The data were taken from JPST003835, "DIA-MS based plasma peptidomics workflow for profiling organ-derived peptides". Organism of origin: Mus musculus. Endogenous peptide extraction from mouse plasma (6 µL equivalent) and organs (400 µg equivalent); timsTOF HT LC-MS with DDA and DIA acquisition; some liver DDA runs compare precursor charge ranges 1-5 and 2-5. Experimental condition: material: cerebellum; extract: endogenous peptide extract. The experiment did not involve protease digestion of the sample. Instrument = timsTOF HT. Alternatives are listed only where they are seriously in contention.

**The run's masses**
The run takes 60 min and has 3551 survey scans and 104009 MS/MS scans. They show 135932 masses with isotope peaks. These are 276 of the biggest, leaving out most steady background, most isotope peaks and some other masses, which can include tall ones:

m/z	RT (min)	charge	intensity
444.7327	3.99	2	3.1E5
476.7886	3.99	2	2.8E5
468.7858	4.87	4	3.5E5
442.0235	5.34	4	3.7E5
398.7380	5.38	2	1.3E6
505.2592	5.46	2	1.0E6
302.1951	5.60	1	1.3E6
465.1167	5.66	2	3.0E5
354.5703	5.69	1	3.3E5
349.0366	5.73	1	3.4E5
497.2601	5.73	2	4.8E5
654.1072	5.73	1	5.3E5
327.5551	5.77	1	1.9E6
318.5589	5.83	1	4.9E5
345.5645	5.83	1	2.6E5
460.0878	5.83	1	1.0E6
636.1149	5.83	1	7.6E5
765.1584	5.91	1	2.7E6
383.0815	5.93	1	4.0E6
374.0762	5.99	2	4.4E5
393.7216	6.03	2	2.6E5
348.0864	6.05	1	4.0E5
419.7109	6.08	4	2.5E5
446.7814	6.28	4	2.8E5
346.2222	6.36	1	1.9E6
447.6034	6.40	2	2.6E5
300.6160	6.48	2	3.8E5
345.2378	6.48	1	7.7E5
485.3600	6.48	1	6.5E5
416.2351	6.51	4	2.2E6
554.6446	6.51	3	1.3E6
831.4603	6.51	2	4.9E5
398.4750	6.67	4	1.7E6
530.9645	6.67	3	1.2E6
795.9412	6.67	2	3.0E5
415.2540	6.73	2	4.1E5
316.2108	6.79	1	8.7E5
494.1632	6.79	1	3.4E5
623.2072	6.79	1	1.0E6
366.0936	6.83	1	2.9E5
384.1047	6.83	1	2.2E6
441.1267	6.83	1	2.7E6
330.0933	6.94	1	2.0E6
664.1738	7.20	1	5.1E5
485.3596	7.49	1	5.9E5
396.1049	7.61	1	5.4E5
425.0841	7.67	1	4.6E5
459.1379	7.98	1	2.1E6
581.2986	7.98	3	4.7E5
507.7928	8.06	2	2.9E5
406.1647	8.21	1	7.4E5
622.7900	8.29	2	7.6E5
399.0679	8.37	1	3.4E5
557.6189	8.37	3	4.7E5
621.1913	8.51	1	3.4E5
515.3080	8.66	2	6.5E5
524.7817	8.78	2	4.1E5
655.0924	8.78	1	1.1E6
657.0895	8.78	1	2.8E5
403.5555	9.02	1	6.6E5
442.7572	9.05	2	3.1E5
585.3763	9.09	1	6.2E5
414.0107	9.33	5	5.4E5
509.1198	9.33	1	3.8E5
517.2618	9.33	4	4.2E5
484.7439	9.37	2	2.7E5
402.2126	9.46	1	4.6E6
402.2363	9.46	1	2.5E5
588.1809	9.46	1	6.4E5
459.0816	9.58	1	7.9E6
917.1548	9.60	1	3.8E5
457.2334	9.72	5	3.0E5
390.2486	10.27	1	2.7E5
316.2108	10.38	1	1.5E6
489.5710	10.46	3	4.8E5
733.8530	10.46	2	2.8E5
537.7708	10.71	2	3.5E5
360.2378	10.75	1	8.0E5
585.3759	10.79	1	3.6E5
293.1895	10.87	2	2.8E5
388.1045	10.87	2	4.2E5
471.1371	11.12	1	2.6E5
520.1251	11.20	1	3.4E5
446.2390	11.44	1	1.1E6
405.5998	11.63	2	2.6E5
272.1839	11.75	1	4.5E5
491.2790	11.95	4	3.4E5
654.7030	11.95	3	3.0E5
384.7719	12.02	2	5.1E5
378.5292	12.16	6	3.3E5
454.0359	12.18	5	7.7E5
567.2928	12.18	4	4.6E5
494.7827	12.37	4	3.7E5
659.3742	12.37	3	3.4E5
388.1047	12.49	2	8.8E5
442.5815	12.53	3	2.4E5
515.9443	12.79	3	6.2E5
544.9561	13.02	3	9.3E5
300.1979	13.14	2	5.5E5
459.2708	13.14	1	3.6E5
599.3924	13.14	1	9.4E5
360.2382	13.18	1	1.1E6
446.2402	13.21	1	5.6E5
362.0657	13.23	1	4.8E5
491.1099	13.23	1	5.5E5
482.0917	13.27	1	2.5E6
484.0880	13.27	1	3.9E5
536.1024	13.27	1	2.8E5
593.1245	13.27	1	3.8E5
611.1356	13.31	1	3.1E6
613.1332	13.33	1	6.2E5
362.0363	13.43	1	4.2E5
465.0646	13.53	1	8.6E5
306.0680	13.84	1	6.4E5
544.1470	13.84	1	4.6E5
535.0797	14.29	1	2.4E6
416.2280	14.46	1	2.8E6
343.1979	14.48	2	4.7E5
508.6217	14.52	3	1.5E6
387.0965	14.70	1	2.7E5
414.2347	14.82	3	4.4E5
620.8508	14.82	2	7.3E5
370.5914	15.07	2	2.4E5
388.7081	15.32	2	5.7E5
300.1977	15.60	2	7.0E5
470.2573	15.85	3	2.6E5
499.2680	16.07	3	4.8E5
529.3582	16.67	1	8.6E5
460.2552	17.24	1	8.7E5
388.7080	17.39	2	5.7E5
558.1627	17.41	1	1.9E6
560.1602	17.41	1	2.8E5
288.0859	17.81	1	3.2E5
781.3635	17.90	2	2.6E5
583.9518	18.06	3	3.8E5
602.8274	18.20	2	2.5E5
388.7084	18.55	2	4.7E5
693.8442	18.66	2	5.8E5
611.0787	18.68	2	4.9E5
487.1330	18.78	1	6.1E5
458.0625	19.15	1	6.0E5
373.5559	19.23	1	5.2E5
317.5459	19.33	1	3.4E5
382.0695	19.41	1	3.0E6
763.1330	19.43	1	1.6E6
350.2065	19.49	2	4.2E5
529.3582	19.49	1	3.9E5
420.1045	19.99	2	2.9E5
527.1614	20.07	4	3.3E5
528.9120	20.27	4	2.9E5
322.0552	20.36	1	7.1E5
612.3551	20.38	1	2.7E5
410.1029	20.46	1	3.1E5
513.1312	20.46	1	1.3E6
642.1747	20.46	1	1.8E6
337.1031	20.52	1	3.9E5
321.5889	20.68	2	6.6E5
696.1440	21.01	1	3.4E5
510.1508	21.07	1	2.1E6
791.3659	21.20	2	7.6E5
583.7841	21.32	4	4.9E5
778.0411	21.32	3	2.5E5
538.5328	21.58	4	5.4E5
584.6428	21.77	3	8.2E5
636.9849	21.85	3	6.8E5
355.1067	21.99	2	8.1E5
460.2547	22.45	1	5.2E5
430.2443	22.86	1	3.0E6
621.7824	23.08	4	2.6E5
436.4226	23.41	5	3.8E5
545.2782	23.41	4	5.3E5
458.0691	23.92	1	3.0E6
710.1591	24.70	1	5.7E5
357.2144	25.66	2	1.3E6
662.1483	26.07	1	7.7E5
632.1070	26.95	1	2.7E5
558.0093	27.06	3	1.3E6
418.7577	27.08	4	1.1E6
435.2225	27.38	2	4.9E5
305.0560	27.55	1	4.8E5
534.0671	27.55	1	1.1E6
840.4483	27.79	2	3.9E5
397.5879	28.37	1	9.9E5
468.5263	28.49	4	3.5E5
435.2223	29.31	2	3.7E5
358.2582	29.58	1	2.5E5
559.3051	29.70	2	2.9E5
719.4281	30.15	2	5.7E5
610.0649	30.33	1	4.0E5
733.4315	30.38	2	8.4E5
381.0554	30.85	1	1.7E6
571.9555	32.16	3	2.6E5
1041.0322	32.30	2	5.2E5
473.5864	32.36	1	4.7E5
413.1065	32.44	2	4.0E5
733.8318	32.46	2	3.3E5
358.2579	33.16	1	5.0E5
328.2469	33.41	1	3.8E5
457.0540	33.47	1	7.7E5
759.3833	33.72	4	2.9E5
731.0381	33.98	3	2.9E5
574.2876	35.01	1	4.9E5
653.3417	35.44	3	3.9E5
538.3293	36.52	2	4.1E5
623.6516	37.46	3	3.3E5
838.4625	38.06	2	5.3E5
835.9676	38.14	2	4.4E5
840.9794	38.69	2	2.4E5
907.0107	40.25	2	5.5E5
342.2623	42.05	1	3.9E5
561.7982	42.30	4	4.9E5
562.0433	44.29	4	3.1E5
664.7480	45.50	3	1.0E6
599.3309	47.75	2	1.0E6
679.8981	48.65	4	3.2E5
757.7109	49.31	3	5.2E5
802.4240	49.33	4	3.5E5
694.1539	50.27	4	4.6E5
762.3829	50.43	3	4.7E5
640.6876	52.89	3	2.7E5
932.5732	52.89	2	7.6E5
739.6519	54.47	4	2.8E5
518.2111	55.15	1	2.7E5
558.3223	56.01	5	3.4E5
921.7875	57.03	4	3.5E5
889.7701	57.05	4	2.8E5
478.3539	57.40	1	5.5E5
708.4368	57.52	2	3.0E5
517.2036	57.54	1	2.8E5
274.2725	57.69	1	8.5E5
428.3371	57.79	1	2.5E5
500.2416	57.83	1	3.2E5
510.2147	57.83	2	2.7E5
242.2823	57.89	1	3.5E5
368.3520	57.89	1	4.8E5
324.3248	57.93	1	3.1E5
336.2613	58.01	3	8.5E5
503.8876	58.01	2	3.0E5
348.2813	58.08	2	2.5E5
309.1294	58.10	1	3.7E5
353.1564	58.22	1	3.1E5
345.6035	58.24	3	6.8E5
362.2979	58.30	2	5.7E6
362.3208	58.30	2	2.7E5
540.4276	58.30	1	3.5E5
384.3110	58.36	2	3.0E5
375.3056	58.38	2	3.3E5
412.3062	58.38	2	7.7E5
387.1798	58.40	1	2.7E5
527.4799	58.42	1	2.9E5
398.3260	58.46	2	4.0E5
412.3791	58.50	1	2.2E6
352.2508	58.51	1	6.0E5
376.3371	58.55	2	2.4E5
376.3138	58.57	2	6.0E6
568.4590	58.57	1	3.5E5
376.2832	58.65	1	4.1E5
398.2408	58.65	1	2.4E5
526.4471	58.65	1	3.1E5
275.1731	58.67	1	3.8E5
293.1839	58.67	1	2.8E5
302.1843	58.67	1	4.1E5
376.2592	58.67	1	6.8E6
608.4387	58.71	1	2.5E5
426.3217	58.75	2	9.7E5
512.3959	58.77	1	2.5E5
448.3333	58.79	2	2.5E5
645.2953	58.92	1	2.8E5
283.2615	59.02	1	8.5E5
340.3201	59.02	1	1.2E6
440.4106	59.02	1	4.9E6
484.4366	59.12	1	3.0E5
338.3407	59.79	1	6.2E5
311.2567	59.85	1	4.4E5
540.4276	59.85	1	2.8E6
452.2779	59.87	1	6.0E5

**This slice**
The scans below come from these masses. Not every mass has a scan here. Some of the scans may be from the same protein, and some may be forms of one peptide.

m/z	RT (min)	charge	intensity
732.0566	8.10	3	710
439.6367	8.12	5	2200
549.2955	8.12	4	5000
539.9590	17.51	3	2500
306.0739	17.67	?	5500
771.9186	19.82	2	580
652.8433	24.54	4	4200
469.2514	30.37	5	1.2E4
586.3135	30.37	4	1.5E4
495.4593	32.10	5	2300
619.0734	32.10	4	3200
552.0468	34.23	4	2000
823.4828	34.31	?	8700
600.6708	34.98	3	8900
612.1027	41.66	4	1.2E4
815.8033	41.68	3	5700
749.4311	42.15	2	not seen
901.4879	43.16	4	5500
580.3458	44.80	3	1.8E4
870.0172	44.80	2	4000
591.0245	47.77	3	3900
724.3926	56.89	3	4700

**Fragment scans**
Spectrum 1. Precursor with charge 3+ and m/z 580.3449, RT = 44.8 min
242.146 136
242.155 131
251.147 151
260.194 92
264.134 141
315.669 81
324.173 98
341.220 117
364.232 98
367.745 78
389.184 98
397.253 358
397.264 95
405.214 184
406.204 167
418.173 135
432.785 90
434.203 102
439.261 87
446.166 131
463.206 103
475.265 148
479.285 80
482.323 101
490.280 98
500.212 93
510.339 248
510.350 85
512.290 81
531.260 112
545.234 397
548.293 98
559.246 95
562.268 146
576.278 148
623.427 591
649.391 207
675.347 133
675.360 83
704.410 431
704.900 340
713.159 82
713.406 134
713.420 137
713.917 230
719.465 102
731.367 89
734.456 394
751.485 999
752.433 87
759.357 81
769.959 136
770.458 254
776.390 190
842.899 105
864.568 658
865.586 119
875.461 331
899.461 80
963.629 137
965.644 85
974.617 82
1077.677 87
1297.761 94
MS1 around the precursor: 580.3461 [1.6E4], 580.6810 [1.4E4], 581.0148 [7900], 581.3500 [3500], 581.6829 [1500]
Annotation: 260.194 is y2; 397.253 is y3; 510.339 is y4; 623.427 is y5; 751.485 is y6; 864.568 is y7; 432.785 is y7++; 963.629 is y8; 482.323 is y8++; 1077.677 is y9; 1297.761 is y11; 649.391 is y11++; 713.420 is y12++; 769.959 is y13++; 776.390 is b7; 875.461 is b8; 734.456 is y6-NH3; 704.900 is y12-NH3++; 759.357 is b7-NH3; 341.220 is int. VIQ; 364.232 is int. LLH; 405.214 is int. IQY; 434.203 is int. YGNV; 713.917 is y12++ isotope
What it could be:
- TVIQYGNVIQLLHLK, 0.99

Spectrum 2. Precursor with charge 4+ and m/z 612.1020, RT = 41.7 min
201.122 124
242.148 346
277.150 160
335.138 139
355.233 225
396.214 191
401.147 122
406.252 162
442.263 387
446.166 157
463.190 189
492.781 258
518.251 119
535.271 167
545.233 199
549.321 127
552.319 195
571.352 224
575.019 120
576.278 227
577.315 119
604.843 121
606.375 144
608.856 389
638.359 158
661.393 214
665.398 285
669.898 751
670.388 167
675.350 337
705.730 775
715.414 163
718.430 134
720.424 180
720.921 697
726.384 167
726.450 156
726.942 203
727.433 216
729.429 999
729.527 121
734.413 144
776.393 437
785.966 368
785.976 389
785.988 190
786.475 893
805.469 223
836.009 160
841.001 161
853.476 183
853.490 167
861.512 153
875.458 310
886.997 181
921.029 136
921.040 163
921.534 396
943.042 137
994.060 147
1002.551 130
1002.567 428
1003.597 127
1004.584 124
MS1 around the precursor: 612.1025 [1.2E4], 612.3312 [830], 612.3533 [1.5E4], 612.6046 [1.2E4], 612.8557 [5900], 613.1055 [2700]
Compared with scan 1, the neutral mass is about 706.37 Da heavier. The peaks in common include scan 1's b7 and b8. Moved by the same mass, divided by the ion's charge: that scan's y7++ to 785.966 (y13++ here), y11++ to 1002.567 (y17++ here).
Annotation: 396.214 is y3; 638.359 is y5; 853.476 is y7; 552.319 is y9++; 608.856 is y10++; 665.398 is y11++; 729.429 is y12++; 785.966 is y13++; 921.040 is y16++; 1002.567 is y17++; 201.122 is b2; 442.263 is b4; 776.393 is b7; 875.458 is b8; 720.424 is y12-H2O++; 720.921 is y12-NH3++; 994.060 is y17-NH3++; 355.233 is int. IQL; 463.190 is int. QYGN
What it could be:
- TVIQYGNVIQLLHLKSNKYLT, 0.99

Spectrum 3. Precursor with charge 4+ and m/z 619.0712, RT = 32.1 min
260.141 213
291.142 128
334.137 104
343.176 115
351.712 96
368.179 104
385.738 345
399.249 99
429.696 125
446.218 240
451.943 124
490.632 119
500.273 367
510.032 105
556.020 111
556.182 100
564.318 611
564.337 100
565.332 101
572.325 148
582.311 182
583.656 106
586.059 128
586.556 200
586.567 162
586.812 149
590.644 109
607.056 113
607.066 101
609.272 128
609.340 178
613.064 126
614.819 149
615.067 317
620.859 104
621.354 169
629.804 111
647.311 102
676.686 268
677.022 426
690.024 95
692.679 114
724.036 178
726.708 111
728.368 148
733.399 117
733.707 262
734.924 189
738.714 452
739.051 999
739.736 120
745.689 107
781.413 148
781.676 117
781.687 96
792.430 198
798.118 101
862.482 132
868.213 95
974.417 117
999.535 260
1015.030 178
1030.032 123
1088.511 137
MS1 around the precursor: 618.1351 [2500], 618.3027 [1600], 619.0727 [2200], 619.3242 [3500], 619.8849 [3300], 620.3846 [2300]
Annotation: 572.325 is y4; 385.738 is y6++; 999.535 is y9; 500.273 is y9++; 564.318 is y10++; 620.859 is y11++; 451.943 is y12+++; 734.924 is y13++; 792.430 is y14++; 609.340 is y16+++; 676.686 is y18+++; 738.714 is y19+++; 781.413 is y20+++; 260.141 is b2; 446.218 is b3; 614.819 is precursor-NH3++++; 615.067 is precursor-NH3++++ isotope; 677.022 is y18+++ isotope; 739.051 is y19+++ isotope
What it could be:
- MKWSDNKDDILKGGDVVRLFH, 0.99

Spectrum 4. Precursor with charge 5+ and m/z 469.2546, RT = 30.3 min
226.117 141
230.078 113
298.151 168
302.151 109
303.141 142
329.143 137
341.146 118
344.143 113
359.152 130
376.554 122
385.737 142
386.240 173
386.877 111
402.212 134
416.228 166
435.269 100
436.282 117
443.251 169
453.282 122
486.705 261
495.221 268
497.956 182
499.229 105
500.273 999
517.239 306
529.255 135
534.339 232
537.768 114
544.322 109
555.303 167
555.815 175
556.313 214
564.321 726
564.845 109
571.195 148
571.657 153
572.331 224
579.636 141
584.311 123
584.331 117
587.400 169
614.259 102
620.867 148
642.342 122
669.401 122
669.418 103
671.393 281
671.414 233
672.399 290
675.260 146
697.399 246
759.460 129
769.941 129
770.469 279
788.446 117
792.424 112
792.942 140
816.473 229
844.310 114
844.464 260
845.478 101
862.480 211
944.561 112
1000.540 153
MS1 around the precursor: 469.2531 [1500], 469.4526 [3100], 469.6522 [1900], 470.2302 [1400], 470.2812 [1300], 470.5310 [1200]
Relative to scan 3, this peptide measures about 131.02 Da lighter. Shared peaks include scan 3's y4, y6++, y9++, y10++, y11++ and y14++.
Annotation: 303.141 is y2; 416.228 is y3; 572.331 is y4; 671.393 is y5; 770.469 is y6; 385.737 is y6++; 443.251 is y7++; 500.273 is y9++; 564.321 is y10++; 376.554 is y10+++; 620.867 is y11++; 792.424 is y14++; 402.212 is b3; 517.239 is b4; 495.221 is b8++; 555.303 is y4-NH3; 555.815 is y10-NH3++; 298.151 is b2-NH3; 499.229 is b4-H2O; 614.259 is b5-NH3; 486.705 is b8-NH3++; 230.078 is int. DN; 329.143 is int. GGDV; 344.143 is int. DDI; 556.313 is y10-NH3++ isotope
What it could be:
- KWSDNKDDILKGGDVVRLFH, 0.99

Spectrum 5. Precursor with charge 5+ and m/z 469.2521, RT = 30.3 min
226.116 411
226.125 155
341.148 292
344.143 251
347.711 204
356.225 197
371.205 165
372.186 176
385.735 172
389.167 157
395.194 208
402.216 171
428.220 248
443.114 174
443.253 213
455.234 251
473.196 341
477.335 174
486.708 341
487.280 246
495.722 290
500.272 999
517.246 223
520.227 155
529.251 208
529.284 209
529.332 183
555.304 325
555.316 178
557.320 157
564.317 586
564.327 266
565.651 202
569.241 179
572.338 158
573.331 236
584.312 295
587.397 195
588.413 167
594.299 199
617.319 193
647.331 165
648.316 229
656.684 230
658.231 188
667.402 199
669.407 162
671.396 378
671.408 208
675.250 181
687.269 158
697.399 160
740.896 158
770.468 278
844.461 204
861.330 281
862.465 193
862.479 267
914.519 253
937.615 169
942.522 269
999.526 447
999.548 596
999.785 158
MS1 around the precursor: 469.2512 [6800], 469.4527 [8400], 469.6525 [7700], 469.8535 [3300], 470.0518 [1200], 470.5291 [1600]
The same precursor as scan 4 and at about the same time. Shared peaks include that scan's b4, y4, y5, y6, y6++, y7++, y9++ and y10++.
Annotation: 572.338 is y4; 671.396 is y5; 770.468 is y6; 385.735 is y6++; 443.253 is y7++; 942.522 is y8; 999.548 is y9; 500.272 is y9++; 564.317 is y10++; 402.216 is b3; 517.246 is b4; 555.304 is y4-NH3; 555.316 is y10-H2O++; 486.708 is b8-NH3++
What it could be:
- KWSDNKDDILKGGDVVRLFH, 0.90

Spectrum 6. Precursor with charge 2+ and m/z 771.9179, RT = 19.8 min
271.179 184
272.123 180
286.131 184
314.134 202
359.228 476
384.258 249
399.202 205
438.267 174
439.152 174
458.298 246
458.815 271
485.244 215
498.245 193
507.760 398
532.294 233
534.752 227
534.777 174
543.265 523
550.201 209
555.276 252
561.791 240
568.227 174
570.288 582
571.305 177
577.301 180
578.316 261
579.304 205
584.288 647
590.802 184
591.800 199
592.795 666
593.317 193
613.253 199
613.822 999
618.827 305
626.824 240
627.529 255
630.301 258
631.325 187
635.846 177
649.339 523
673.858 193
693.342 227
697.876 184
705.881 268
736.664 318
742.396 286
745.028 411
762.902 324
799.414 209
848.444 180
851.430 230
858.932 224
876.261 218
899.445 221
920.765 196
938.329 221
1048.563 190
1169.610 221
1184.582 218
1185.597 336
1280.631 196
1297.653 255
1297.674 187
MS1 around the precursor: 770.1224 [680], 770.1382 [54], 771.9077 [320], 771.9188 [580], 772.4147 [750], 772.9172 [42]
Annotation: 359.228 is y3; 458.298 is y4; 271.179 is b3; 899.445 is b10; 543.265 is b12++; 1184.582 is b13; 592.795 is b13++; 1297.674 is b14; 649.339 is b14++; 705.881 is b15++; 534.752 is b12-NH3++; 584.288 is b13-NH3++; 1280.631 is b14-NH3; 762.902 is precursor-H2O++
What it could be:
- AAKPGANSTTDAVLLN, 0.75

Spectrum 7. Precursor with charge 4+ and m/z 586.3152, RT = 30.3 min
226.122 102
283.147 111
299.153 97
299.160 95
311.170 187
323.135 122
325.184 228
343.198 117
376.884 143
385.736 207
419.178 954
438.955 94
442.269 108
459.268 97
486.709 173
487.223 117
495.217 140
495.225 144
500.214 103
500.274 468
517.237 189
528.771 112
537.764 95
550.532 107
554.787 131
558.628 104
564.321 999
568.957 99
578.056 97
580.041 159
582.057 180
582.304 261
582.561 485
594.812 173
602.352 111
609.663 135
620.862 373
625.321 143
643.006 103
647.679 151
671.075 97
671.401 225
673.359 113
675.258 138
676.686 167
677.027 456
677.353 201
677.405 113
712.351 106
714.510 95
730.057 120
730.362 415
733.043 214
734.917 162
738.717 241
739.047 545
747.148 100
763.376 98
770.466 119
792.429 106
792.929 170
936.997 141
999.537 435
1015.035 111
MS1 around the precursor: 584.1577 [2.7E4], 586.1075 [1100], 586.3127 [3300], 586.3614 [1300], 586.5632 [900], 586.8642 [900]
Same neutral mass as scan 4, in a different charge state and at about the same time. The peaks in common include scan 4's b8++, y5, y6, y6++, y9++, y10++, y11++ and y14++.
Annotation: 671.401 is y5; 770.466 is y6; 385.736 is y6++; 999.537 is y9; 500.274 is y9++; 564.321 is y10++; 620.862 is y11++; 677.405 is y12++; 734.917 is y13++; 792.429 is y14++; 647.679 is y17+++; 676.686 is y18+++; 738.717 is y19+++; 517.237 is b4; 495.217 is b8++; 643.006 is b17+++; 500.214 is b4-NH3; 486.709 is b8-NH3++; 582.057 is precursor-NH3++++; 582.304 is precursor-NH3++++ isotope; 739.047 is y19+++ isotope; 792.929 is y14++ isotope
What it could be:
- KWSDNKDDILKGGDVVRLFH, 0.99

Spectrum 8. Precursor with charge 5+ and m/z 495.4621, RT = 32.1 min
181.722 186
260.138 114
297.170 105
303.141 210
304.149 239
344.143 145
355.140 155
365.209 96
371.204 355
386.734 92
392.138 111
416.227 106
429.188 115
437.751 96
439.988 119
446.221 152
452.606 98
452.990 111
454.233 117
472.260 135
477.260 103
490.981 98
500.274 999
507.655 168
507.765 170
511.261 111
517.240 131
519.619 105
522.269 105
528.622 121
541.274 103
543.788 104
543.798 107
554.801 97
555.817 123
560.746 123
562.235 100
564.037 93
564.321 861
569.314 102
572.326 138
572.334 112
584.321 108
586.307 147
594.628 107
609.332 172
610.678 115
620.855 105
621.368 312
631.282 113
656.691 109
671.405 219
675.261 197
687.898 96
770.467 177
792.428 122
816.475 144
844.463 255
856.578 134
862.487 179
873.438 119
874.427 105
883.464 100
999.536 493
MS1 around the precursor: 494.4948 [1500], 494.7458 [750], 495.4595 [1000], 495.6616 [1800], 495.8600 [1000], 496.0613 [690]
The same neutral mass as scan 3, in a different charge state and at about the same time. Recurring here: scan 3's b3, y4, y9, y9++, y10++, y11++, y14++ and y16+++.
Annotation: 303.141 is y2; 416.227 is y3; 572.334 is y4; 671.405 is y5; 770.467 is y6; 999.536 is y9; 500.274 is y9++; 564.321 is y10++; 620.855 is y11++; 792.428 is y14++; 528.622 is y14+++; 609.332 is y16+++; 260.138 is b2; 446.221 is b3; 560.746 is b9++; 511.261 is b13+++; 555.817 is y10-NH3++; 429.188 is b3-NH3; 344.143 is int. DDI; 517.240 is int. KWSD
What it could be:
- MKWSDNKDDILKGGDVVRLFH, 0.99

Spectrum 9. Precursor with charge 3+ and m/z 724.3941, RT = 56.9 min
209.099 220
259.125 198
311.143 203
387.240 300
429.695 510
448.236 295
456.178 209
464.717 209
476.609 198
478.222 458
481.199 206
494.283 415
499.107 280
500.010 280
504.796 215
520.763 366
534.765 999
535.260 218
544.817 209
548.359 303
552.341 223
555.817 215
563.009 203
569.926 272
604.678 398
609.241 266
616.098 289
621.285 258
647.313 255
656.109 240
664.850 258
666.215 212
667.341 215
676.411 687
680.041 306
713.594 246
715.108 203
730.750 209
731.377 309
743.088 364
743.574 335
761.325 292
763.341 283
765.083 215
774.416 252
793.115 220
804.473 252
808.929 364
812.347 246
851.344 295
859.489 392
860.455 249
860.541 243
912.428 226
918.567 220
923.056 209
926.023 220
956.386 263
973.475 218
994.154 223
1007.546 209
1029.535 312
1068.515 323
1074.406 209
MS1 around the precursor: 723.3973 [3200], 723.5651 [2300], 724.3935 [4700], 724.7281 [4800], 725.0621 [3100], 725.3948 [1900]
Annotation: 548.359 is y4; 676.411 is y5; 860.541 is y7; 552.341 is y10++; 1029.535 is y18++; 761.325 is b6; 429.695 is b7++; 478.222 is b8++; 1068.515 is b9; 534.765 is b9++; 494.283 is y9-NH3++; 647.313 is b12-H2O++; 860.455 is b16-NH3++
What it could be:
- LTMHDYPPLVSGALQLLFR, 0.90

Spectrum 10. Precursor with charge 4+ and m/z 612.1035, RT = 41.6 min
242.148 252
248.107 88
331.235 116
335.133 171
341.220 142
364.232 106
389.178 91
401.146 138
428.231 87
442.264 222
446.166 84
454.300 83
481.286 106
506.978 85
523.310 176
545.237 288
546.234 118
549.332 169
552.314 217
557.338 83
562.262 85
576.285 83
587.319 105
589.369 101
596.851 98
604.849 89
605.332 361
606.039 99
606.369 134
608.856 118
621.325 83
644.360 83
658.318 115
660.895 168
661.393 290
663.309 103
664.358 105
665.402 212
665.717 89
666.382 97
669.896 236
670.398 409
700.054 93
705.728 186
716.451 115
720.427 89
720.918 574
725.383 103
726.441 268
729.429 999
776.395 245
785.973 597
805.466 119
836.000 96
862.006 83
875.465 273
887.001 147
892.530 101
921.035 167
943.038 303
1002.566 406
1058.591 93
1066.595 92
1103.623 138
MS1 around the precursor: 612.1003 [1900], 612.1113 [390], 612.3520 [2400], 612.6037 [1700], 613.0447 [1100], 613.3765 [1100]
The same precursor as scan 2 and at about the same time. Shared peaks include scan 2's b8, y9++, y10++, y11++, y12++, y13++, y16++ and y17++.
Annotation: 725.383 is y6; 1103.623 is y9; 552.314 is y9++; 608.856 is y10++; 665.402 is y11++; 729.429 is y12++; 785.973 is y13++; 557.338 is y14+++; 892.530 is y15++; 921.035 is y16++; 1002.566 is y17++; 1066.595 is y18++; 442.264 is b4; 605.332 is b5; 776.395 is b7; 875.465 is b8; 621.325 is y5-NH3; 720.427 is y12-H2O++; 720.918 is y12-NH3++; 587.319 is b5-H2O; 242.148 is int. IQ; 335.133 is int. YGN; 341.220 is int. VIQ; 364.232 is int. LLH; 454.300 is int. VIQL
What it could be:
- TVIQYGNVIQLLHLKSNKYLT, 0.99

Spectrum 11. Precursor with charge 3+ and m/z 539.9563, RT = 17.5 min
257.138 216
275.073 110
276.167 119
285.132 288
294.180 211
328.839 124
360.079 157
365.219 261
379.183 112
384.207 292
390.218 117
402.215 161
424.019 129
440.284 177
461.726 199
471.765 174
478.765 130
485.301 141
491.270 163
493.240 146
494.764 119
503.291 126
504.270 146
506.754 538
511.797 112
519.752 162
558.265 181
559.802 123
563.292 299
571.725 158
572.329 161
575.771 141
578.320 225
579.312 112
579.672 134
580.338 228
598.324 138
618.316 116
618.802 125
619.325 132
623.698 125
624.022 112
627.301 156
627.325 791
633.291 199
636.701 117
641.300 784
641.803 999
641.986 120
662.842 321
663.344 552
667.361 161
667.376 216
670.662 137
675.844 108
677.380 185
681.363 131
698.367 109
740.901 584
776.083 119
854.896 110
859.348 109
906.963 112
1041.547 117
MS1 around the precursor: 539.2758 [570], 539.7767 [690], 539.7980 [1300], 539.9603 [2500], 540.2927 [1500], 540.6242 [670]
Annotation: 294.180 is y2; 365.219 is y3; 667.361 is y11++; 740.901 is y12++; 285.132 is b2; 506.754 is b8++; 563.292 is b9++; 627.325 is b10++; 662.842 is b11++; 618.316 is b10-H2O++; 618.802 is b10-NH3++; 257.138 is a2
What it could be:
- HFSQRQEVLQAFK, 0.99

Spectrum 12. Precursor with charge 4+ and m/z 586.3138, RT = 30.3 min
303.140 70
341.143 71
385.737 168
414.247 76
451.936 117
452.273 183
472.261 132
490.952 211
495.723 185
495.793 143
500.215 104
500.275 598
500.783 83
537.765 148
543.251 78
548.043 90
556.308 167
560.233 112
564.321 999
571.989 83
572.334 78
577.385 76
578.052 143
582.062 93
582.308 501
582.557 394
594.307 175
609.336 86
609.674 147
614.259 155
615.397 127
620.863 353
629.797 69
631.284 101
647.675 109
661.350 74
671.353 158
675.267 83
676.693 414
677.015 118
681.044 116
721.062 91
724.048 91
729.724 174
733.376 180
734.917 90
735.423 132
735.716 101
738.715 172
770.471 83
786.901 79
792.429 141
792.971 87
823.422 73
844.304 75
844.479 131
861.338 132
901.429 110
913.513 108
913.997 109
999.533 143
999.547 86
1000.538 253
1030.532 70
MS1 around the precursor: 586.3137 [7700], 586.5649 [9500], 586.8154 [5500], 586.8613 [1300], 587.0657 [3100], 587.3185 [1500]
The same neutral mass as scan 5, in a different charge state and at about the same time. The peaks in common include scan 5's y4, y6, y6++, y9, y9++ and y10++.
Annotation: 303.140 is y2; 572.334 is y4; 770.471 is y6; 385.737 is y6++; 999.533 is y9; 500.275 is y9++; 564.321 is y10++; 620.863 is y11++; 414.247 is y11+++; 451.936 is y12+++; 734.917 is y13++; 792.429 is y14++; 913.513 is y16++; 609.336 is y16+++; 647.675 is y17+++; 676.693 is y18+++; 738.715 is y19+++; 631.284 is b5; 786.901 is b14++; 729.724 is b19+++; 500.215 is b4-NH3; 614.259 is b5-NH3; 543.251 is b9-NH3++; 582.062 is precursor-NH3++++; 452.273 is y12+++ isotope; 609.674 is y16+++ isotope; 735.423 is y13++ isotope
What it could be:
- KWSDNKDDILKGGDVVRLFH, 0.99

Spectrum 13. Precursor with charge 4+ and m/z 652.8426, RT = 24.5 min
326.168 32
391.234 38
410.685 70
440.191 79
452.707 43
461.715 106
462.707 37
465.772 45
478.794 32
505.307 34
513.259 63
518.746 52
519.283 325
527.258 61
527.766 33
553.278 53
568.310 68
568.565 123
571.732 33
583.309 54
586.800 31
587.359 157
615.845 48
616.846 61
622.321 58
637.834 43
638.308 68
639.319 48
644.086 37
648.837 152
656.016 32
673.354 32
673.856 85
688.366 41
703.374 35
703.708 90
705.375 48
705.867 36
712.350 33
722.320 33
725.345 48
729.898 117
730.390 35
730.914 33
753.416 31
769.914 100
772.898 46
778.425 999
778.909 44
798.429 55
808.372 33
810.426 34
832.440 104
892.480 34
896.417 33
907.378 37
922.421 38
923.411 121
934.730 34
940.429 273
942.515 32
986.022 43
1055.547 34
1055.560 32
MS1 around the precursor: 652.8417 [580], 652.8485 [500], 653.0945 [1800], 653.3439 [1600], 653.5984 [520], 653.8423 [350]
Annotation: 391.234 is y3; 587.359 is y5; 615.845 is y10++; 673.354 is y11++; 729.898 is y12++; 778.425 is y13++; 519.283 is y13+++; 942.515 is y16++; 986.022 is y17++; 703.374 is y18+++; 798.429 is y20+++; 638.308 is b5; 725.345 is b6; 940.429 is b8; 527.258 is b9++; 769.914 is y13-NH3++; 808.372 is b7-H2O; 922.421 is b8-H2O; 923.411 is b8-NH3; 461.715 is b8-H2O++; 518.746 is b9-NH3++; 440.191 is int. HSTN; 583.309 is int. PIDKE; 712.350 is int. PIDKEE
What it could be:
- NTWVHSTNIPIDKEEEKPVMLK, 0.99

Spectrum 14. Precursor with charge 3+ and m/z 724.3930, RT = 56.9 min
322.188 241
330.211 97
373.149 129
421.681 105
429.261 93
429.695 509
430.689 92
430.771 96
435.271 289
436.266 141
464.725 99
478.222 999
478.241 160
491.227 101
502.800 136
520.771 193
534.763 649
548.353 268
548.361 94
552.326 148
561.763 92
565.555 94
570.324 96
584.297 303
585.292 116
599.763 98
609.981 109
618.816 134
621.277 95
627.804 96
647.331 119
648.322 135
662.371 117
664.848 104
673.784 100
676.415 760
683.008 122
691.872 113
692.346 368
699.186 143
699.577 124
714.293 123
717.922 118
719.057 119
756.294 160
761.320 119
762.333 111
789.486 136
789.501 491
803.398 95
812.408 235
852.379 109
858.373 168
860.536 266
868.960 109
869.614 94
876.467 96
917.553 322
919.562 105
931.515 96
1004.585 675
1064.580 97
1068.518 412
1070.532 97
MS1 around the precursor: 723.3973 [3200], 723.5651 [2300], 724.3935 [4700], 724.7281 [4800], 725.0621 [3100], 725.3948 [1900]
Same precursor as scan 9 and at about the same time. Recurring here: scan 9's b6, b7++, b8++, b9, b9++, y4, y5 and y7.
Annotation: 322.188 is y2; 435.271 is y3; 548.353 is y4; 676.415 is y5; 789.501 is y6; 860.536 is y7; 430.771 is y7++; 917.553 is y8; 1004.585 is y9; 502.800 is y9++; 552.326 is y10++; 761.320 is b6; 858.373 is b7; 429.695 is b7++; 478.222 is b8++; 1068.518 is b9; 534.763 is b9++; 584.297 is b10++; 627.804 is b11++; 812.408 is b15++; 868.960 is b16++; 618.816 is b11-H2O++; 647.331 is b12-H2O++; 803.398 is b15-H2O++
What it could be:
- LTMHDYPPLVSGALQLLFR, 0.99

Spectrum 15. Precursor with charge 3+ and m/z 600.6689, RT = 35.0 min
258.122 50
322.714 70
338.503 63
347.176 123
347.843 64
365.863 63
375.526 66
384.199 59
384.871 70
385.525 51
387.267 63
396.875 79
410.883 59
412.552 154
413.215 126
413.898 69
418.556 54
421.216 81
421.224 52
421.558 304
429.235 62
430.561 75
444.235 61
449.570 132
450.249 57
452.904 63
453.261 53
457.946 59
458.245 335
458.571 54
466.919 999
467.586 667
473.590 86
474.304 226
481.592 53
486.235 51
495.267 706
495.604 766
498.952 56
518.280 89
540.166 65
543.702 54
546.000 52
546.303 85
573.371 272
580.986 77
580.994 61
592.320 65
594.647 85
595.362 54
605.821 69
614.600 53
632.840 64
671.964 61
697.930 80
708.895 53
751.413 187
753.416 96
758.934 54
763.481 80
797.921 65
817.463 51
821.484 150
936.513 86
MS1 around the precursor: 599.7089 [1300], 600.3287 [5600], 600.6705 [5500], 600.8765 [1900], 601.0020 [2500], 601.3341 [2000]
Annotation: 387.267 is y3; 474.304 is y4; 573.371 is y5; 821.484 is y7; 936.513 is y8; 751.413 is b7; 758.934 is y14-H2O++; 605.821 is b11-NH3++
What it could be:
- KHITAAEIDTFVSLVR, 0.90

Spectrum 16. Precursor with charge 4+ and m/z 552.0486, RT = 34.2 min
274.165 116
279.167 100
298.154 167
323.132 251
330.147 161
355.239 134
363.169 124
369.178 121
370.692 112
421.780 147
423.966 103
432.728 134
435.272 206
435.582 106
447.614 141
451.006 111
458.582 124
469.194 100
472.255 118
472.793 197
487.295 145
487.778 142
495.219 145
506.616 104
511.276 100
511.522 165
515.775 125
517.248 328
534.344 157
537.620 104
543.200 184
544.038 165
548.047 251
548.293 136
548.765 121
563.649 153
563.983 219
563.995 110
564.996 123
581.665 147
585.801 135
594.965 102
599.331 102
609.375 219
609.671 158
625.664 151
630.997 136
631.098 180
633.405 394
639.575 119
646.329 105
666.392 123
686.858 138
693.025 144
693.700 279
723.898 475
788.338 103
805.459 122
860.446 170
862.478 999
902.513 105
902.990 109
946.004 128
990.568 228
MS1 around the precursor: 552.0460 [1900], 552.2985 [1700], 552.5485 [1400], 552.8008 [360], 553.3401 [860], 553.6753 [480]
Against scan 5, the neutral mass is about 137.06 Da lighter. Recurring here: scan 5's b4. Shifted by that mass: scan 5's y4 to 435.272 (y3 here), y5 to 534.344 (y4 here), y6 to 633.405 (y5 here), y8 to 805.459 (y7 here), y9 to 862.478 (y8 here).
Annotation: 279.167 is y2; 435.272 is y3; 534.344 is y4; 633.405 is y5; 805.459 is y7; 862.478 is y8; 990.568 is y9; 666.392 is y12++; 723.898 is y13++; 563.649 is y15+++; 946.004 is y17++; 630.997 is y17+++; 693.025 is y18+++; 517.248 is b4; 495.219 is b8++; 298.154 is b2-NH3; 563.983 is y15+++ isotope
What it could be:
- KWSDNKDDILKGGDVVRLF, 0.99

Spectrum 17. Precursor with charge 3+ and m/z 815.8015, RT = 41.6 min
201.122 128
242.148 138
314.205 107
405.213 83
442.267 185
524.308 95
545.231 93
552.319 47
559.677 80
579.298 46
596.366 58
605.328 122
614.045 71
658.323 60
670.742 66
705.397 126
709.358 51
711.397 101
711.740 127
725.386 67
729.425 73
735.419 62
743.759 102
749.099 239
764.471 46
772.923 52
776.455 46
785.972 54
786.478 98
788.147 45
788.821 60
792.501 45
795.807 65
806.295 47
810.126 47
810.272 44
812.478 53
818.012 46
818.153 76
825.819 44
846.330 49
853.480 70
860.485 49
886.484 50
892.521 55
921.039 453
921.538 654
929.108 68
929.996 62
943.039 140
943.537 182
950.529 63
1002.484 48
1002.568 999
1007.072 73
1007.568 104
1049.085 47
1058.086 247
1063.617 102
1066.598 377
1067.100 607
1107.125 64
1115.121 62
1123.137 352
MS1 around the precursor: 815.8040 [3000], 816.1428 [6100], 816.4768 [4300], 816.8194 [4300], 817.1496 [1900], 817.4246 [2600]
Same neutral mass as scan 10, at another charge and at about the same time. Shared peaks include scan 10's y6, y9++, y12++, y13++, y15++, y16++, y17++ and y18++.
Annotation: 524.308 is y4; 725.386 is y6; 853.480 is y7; 552.319 is y9++; 729.425 is y12++; 785.972 is y13++; 892.521 is y15++; 921.039 is y16++; 1002.568 is y17++; 1066.598 is y18++; 711.397 is y18+++; 1123.137 is y19++; 749.099 is y19+++; 201.122 is b2; 314.205 is b3; 442.267 is b4; 605.328 is b5; 1107.125 is b19++; 1058.086 is y18-NH3++; 810.126 is precursor-NH3+++; 242.148 is int. IQ; 405.213 is int. IQY; 786.478 is y13++ isotope; 921.538 is y16++ isotope; 1067.100 is y18++ isotope
What it could be:
- TVIQYGNVIQLLHLKSNKYLT, 0.99

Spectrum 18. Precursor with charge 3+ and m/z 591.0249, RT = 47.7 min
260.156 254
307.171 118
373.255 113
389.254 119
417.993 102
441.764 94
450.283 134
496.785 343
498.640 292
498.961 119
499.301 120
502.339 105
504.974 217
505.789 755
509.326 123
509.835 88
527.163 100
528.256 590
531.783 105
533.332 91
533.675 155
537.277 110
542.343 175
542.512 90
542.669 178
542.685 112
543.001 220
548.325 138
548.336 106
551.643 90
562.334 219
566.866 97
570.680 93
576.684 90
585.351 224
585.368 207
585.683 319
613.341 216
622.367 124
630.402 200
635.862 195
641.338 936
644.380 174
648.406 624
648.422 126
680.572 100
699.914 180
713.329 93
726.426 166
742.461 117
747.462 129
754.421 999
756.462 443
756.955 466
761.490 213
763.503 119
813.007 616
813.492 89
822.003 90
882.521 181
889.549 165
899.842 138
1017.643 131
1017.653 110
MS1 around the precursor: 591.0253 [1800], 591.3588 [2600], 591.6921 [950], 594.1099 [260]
Annotation: 260.156 is y2; 648.406 is y5; 761.490 is y6; 889.549 is y7; 1017.643 is y8; 509.326 is y8++; 528.256 is b4; 641.338 is b5; 754.421 is b6; 882.521 is b7; 441.764 is b7++; 505.789 is b8++; 562.334 is b9++; 635.862 is b10++; 699.914 is b11++; 756.462 is b12++; 813.007 is b13++; 496.785 is b8-H2O++; 747.462 is b12-H2O++; 613.341 is a5; 726.426 is a6; 585.351 is precursor-NH3+++; 389.254 is int. IFK; 502.339 is int. IFKL; 585.683 is precursor-NH3+++ isotope
What it could be:
- REQNILKQIFKLLQ, 0.99

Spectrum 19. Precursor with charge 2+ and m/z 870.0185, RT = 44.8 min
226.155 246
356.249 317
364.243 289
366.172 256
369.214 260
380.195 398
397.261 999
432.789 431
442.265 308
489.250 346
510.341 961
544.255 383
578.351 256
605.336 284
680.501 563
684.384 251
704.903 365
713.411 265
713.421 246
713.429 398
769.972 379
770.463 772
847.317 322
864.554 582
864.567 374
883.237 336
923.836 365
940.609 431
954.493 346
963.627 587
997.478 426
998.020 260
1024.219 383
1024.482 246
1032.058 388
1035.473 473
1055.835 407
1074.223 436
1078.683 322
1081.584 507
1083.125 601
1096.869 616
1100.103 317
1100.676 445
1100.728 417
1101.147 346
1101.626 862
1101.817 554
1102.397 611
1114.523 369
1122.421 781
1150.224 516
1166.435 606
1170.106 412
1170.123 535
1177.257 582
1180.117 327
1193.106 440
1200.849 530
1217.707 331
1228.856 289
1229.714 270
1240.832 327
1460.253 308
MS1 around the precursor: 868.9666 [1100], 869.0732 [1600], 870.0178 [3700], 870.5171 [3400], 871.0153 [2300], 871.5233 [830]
Same neutral mass as scan 1, in a different charge state and at about the same time. Shared peaks include scan 1's y3, y4, y7, y7++, y8 and y12++.
Annotation: 397.261 is y3; 510.341 is y4; 864.567 is y7; 432.789 is y7++; 963.627 is y8; 713.411 is y12++; 442.265 is b4; 605.336 is b5; 704.903 is y12-NH3++
What it could be:
- TVIQYGNVIQLLHLK, 0.99

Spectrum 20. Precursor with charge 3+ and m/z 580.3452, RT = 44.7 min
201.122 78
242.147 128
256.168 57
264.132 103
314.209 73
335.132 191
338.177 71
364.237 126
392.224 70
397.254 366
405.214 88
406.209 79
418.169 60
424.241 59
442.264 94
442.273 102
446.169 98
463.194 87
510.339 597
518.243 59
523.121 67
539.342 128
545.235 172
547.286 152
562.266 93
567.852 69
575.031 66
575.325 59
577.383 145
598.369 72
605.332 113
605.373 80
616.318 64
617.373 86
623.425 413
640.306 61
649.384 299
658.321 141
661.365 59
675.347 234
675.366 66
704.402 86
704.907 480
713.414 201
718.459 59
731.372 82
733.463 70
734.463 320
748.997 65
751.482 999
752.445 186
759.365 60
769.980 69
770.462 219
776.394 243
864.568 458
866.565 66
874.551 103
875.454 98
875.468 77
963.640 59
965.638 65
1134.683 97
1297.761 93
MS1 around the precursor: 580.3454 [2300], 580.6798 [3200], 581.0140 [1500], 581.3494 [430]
Same precursor as scan 1 and at about the same time. The peaks in common include that scan's y4, y5, y6, y7, y8, y11, y11++ and y12++.
Annotation: 397.254 is y3; 510.339 is y4; 623.425 is y5; 751.482 is y6; 864.568 is y7; 963.640 is y8; 539.342 is y9++; 1134.683 is y10; 567.852 is y10++; 1297.761 is y11; 649.384 is y11++; 713.414 is y12++; 201.122 is b2; 314.209 is b3; 442.264 is b4; 605.332 is b5; 776.394 is b7; 875.468 is b8; 734.463 is y6-NH3; 704.907 is y12-NH3++; 759.365 is b7-NH3; 335.132 is int. YGN; 364.237 is int. LLH; 405.214 is int. IQY; 463.194 is int. QYGN
What it could be:
- TVIQYGNVIQLLHLK, 0.99

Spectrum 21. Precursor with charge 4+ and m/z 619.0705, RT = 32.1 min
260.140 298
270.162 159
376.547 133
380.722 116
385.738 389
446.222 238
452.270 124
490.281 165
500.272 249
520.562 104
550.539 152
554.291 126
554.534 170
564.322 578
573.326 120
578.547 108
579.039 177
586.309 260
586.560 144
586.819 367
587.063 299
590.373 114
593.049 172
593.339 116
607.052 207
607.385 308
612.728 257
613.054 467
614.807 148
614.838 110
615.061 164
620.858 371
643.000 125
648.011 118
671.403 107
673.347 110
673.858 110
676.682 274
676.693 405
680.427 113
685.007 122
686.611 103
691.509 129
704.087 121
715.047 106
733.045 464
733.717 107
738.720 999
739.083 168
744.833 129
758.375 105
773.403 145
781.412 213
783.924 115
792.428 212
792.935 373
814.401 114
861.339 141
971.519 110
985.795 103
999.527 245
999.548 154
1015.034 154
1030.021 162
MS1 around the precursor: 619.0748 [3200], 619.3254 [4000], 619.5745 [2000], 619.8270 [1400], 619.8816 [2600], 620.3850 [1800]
The same precursor as scan 3 and at about the same time. The peaks in common include that scan's y9, y9++, y10++, y11++, y14++, y18+++, y19+++ and y20+++.
Annotation: 671.403 is y5; 385.738 is y6++; 999.527 is y9; 500.272 is y9++; 564.322 is y10++; 376.547 is y10+++; 620.858 is y11++; 490.281 is y13+++; 792.428 is y14++; 676.693 is y18+++; 738.720 is y19+++; 554.291 is y19++++; 781.412 is y20+++; 586.309 is y20++++; 260.140 is b2; 446.222 is b3; 773.403 is b20+++; 783.924 is y14-NH3++; 614.807 is precursor-NH3++++; 586.560 is y20++++ isotope; 615.061 is precursor-NH3++++ isotope; 792.935 is y14++ isotope
What it could be:
- MKWSDNKDDILKGGDVVRLFH, 0.99

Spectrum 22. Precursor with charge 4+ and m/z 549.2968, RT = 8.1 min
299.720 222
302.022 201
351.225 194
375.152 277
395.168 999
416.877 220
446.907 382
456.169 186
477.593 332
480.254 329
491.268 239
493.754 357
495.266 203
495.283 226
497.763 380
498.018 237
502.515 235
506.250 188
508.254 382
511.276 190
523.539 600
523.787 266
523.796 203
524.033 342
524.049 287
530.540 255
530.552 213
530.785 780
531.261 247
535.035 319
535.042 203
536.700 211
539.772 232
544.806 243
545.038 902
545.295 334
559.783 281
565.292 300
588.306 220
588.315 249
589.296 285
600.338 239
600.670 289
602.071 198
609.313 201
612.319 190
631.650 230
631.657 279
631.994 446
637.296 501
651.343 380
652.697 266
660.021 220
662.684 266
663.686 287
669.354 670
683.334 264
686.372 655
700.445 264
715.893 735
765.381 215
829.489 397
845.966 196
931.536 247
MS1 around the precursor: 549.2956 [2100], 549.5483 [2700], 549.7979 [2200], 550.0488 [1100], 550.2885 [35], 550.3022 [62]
Annotation: 700.445 is y6; 829.489 is y7; 651.343 is y11++; 600.670 is y15+++; 662.684 is y17+++; 686.372 is y18+++; 395.168 is b4; 508.254 is b5; 637.296 is b6; 765.381 is b7; 511.276 is b9++; 683.334 is b12++; 631.657 is b16+++; 669.354 is b17+++; 559.783 is b10-NH3++; 480.254 is a5; 545.038 is precursor-NH3++++; 631.994 is b16+++ isotope
What it could be:
- HAADLEKKQNETENRKLLG, 0.99

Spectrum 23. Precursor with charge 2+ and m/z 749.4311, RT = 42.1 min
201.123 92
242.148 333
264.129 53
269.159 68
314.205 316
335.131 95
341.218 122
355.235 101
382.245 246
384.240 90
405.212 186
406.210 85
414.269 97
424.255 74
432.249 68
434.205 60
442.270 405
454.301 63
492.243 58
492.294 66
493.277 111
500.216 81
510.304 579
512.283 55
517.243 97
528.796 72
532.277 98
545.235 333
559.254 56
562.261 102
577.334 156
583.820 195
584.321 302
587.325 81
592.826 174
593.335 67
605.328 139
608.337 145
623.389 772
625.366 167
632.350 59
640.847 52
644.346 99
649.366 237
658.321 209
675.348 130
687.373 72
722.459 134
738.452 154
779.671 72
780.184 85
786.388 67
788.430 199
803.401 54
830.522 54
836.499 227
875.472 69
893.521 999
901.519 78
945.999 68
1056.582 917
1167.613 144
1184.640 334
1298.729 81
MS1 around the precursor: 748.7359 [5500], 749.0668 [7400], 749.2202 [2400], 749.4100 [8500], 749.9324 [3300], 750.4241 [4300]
Against scan 1, the neutral mass is about 241.17 Da lighter. Shared peaks include scan 1's b8. Moved by the same mass, divided by the ion's charge: that scan's y7 to 623.389 (y5 here), y8 to 722.459 (y6 here), y9 to 836.499 (y7 here), y11 to 1056.582 (y9 here), y11++ to 528.796 (y9++ here).
Annotation: 269.159 is y2; 382.245 is y3; 510.304 is y4; 623.389 is y5; 722.459 is y6; 836.499 is y7; 893.521 is y8; 1056.582 is y9; 528.796 is y9++; 1184.640 is y10; 592.826 is y10++; 649.366 is y11++; 201.123 is b2; 314.205 is b3; 442.270 is b4; 605.328 is b5; 875.472 is b8; 492.294 is y4-H2O; 493.277 is y4-NH3; 1167.613 is y10-NH3; 640.847 is y11-NH3++; 424.255 is b4-H2O; 587.325 is b5-H2O; 644.346 is b6-H2O; 414.269 is a4; 577.334 is a5; 242.148 is int. IQ; 341.218 is int. VIQ; 355.235 is int. IQL; 405.212 is int. IQY; 434.205 is int. YGNV; 454.301 is int. VIQL
What it could be:
- TVIQYGNVIQLLH, 0.99

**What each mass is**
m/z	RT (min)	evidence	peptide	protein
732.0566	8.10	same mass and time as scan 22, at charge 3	HAADLEKKQNETENRKLLG	Itpr1
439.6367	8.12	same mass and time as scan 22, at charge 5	HAADLEKKQNETENRKLLG	Itpr1
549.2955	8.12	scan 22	HAADLEKKQNETENRKLLG	Itpr1
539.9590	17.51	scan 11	HFSQRQEVLQAFK	Itpr1
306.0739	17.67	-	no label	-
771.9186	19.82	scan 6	AAKPGANSTTDAVLLN (uncertain)	Itpr1, if the peptide is right
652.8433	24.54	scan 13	NTWVHSTNIPIDKEEEKPVMLK	Itpr1
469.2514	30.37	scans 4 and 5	KWSDNKDDILKGGDVVRLFH	Itpr1
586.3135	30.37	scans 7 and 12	KWSDNKDDILKGGDVVRLFH	Itpr1
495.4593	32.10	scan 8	MKWSDNKDDILKGGDVVRLFH	Itpr1
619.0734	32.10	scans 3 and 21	MKWSDNKDDILKGGDVVRLFH	Itpr1
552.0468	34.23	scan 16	KWSDNKDDILKGGDVVRLF	Itpr1
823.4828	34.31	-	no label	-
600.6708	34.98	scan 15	KHITAAEIDTFVSLVR	Itpr1
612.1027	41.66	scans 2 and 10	TVIQYGNVIQLLHLKSNKYLT	Itpr1
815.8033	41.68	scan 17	TVIQYGNVIQLLHLKSNKYLT	Itpr1
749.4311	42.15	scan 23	TVIQYGNVIQLLH	Itpr1
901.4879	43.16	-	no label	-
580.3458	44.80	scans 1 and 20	TVIQYGNVIQLLHLK	Itpr1
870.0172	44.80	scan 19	TVIQYGNVIQLLHLK	Itpr1
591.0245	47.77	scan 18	REQNILKQIFKLLQ	Itpr1
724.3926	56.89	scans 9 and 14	LTMHDYPPLVSGALQLLFR	Itpr1

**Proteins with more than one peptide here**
- Scans 1, 2, 3, 4, 5, 7, 8, 9, 10, 11, 12, 13, 14, 15, 16, 17, 18, 19, 20, 21, 22 and 23: 12 peptides of Inositol 1,4,5-trisphosphate-gated calcium channel ITPR1 (Itpr1, P11881). These scans cover residues 94-133, 224-244, 396-417, 511-524, 608-623 and 1067-1098 of its 2749 residues. Scan 6 may belong here too.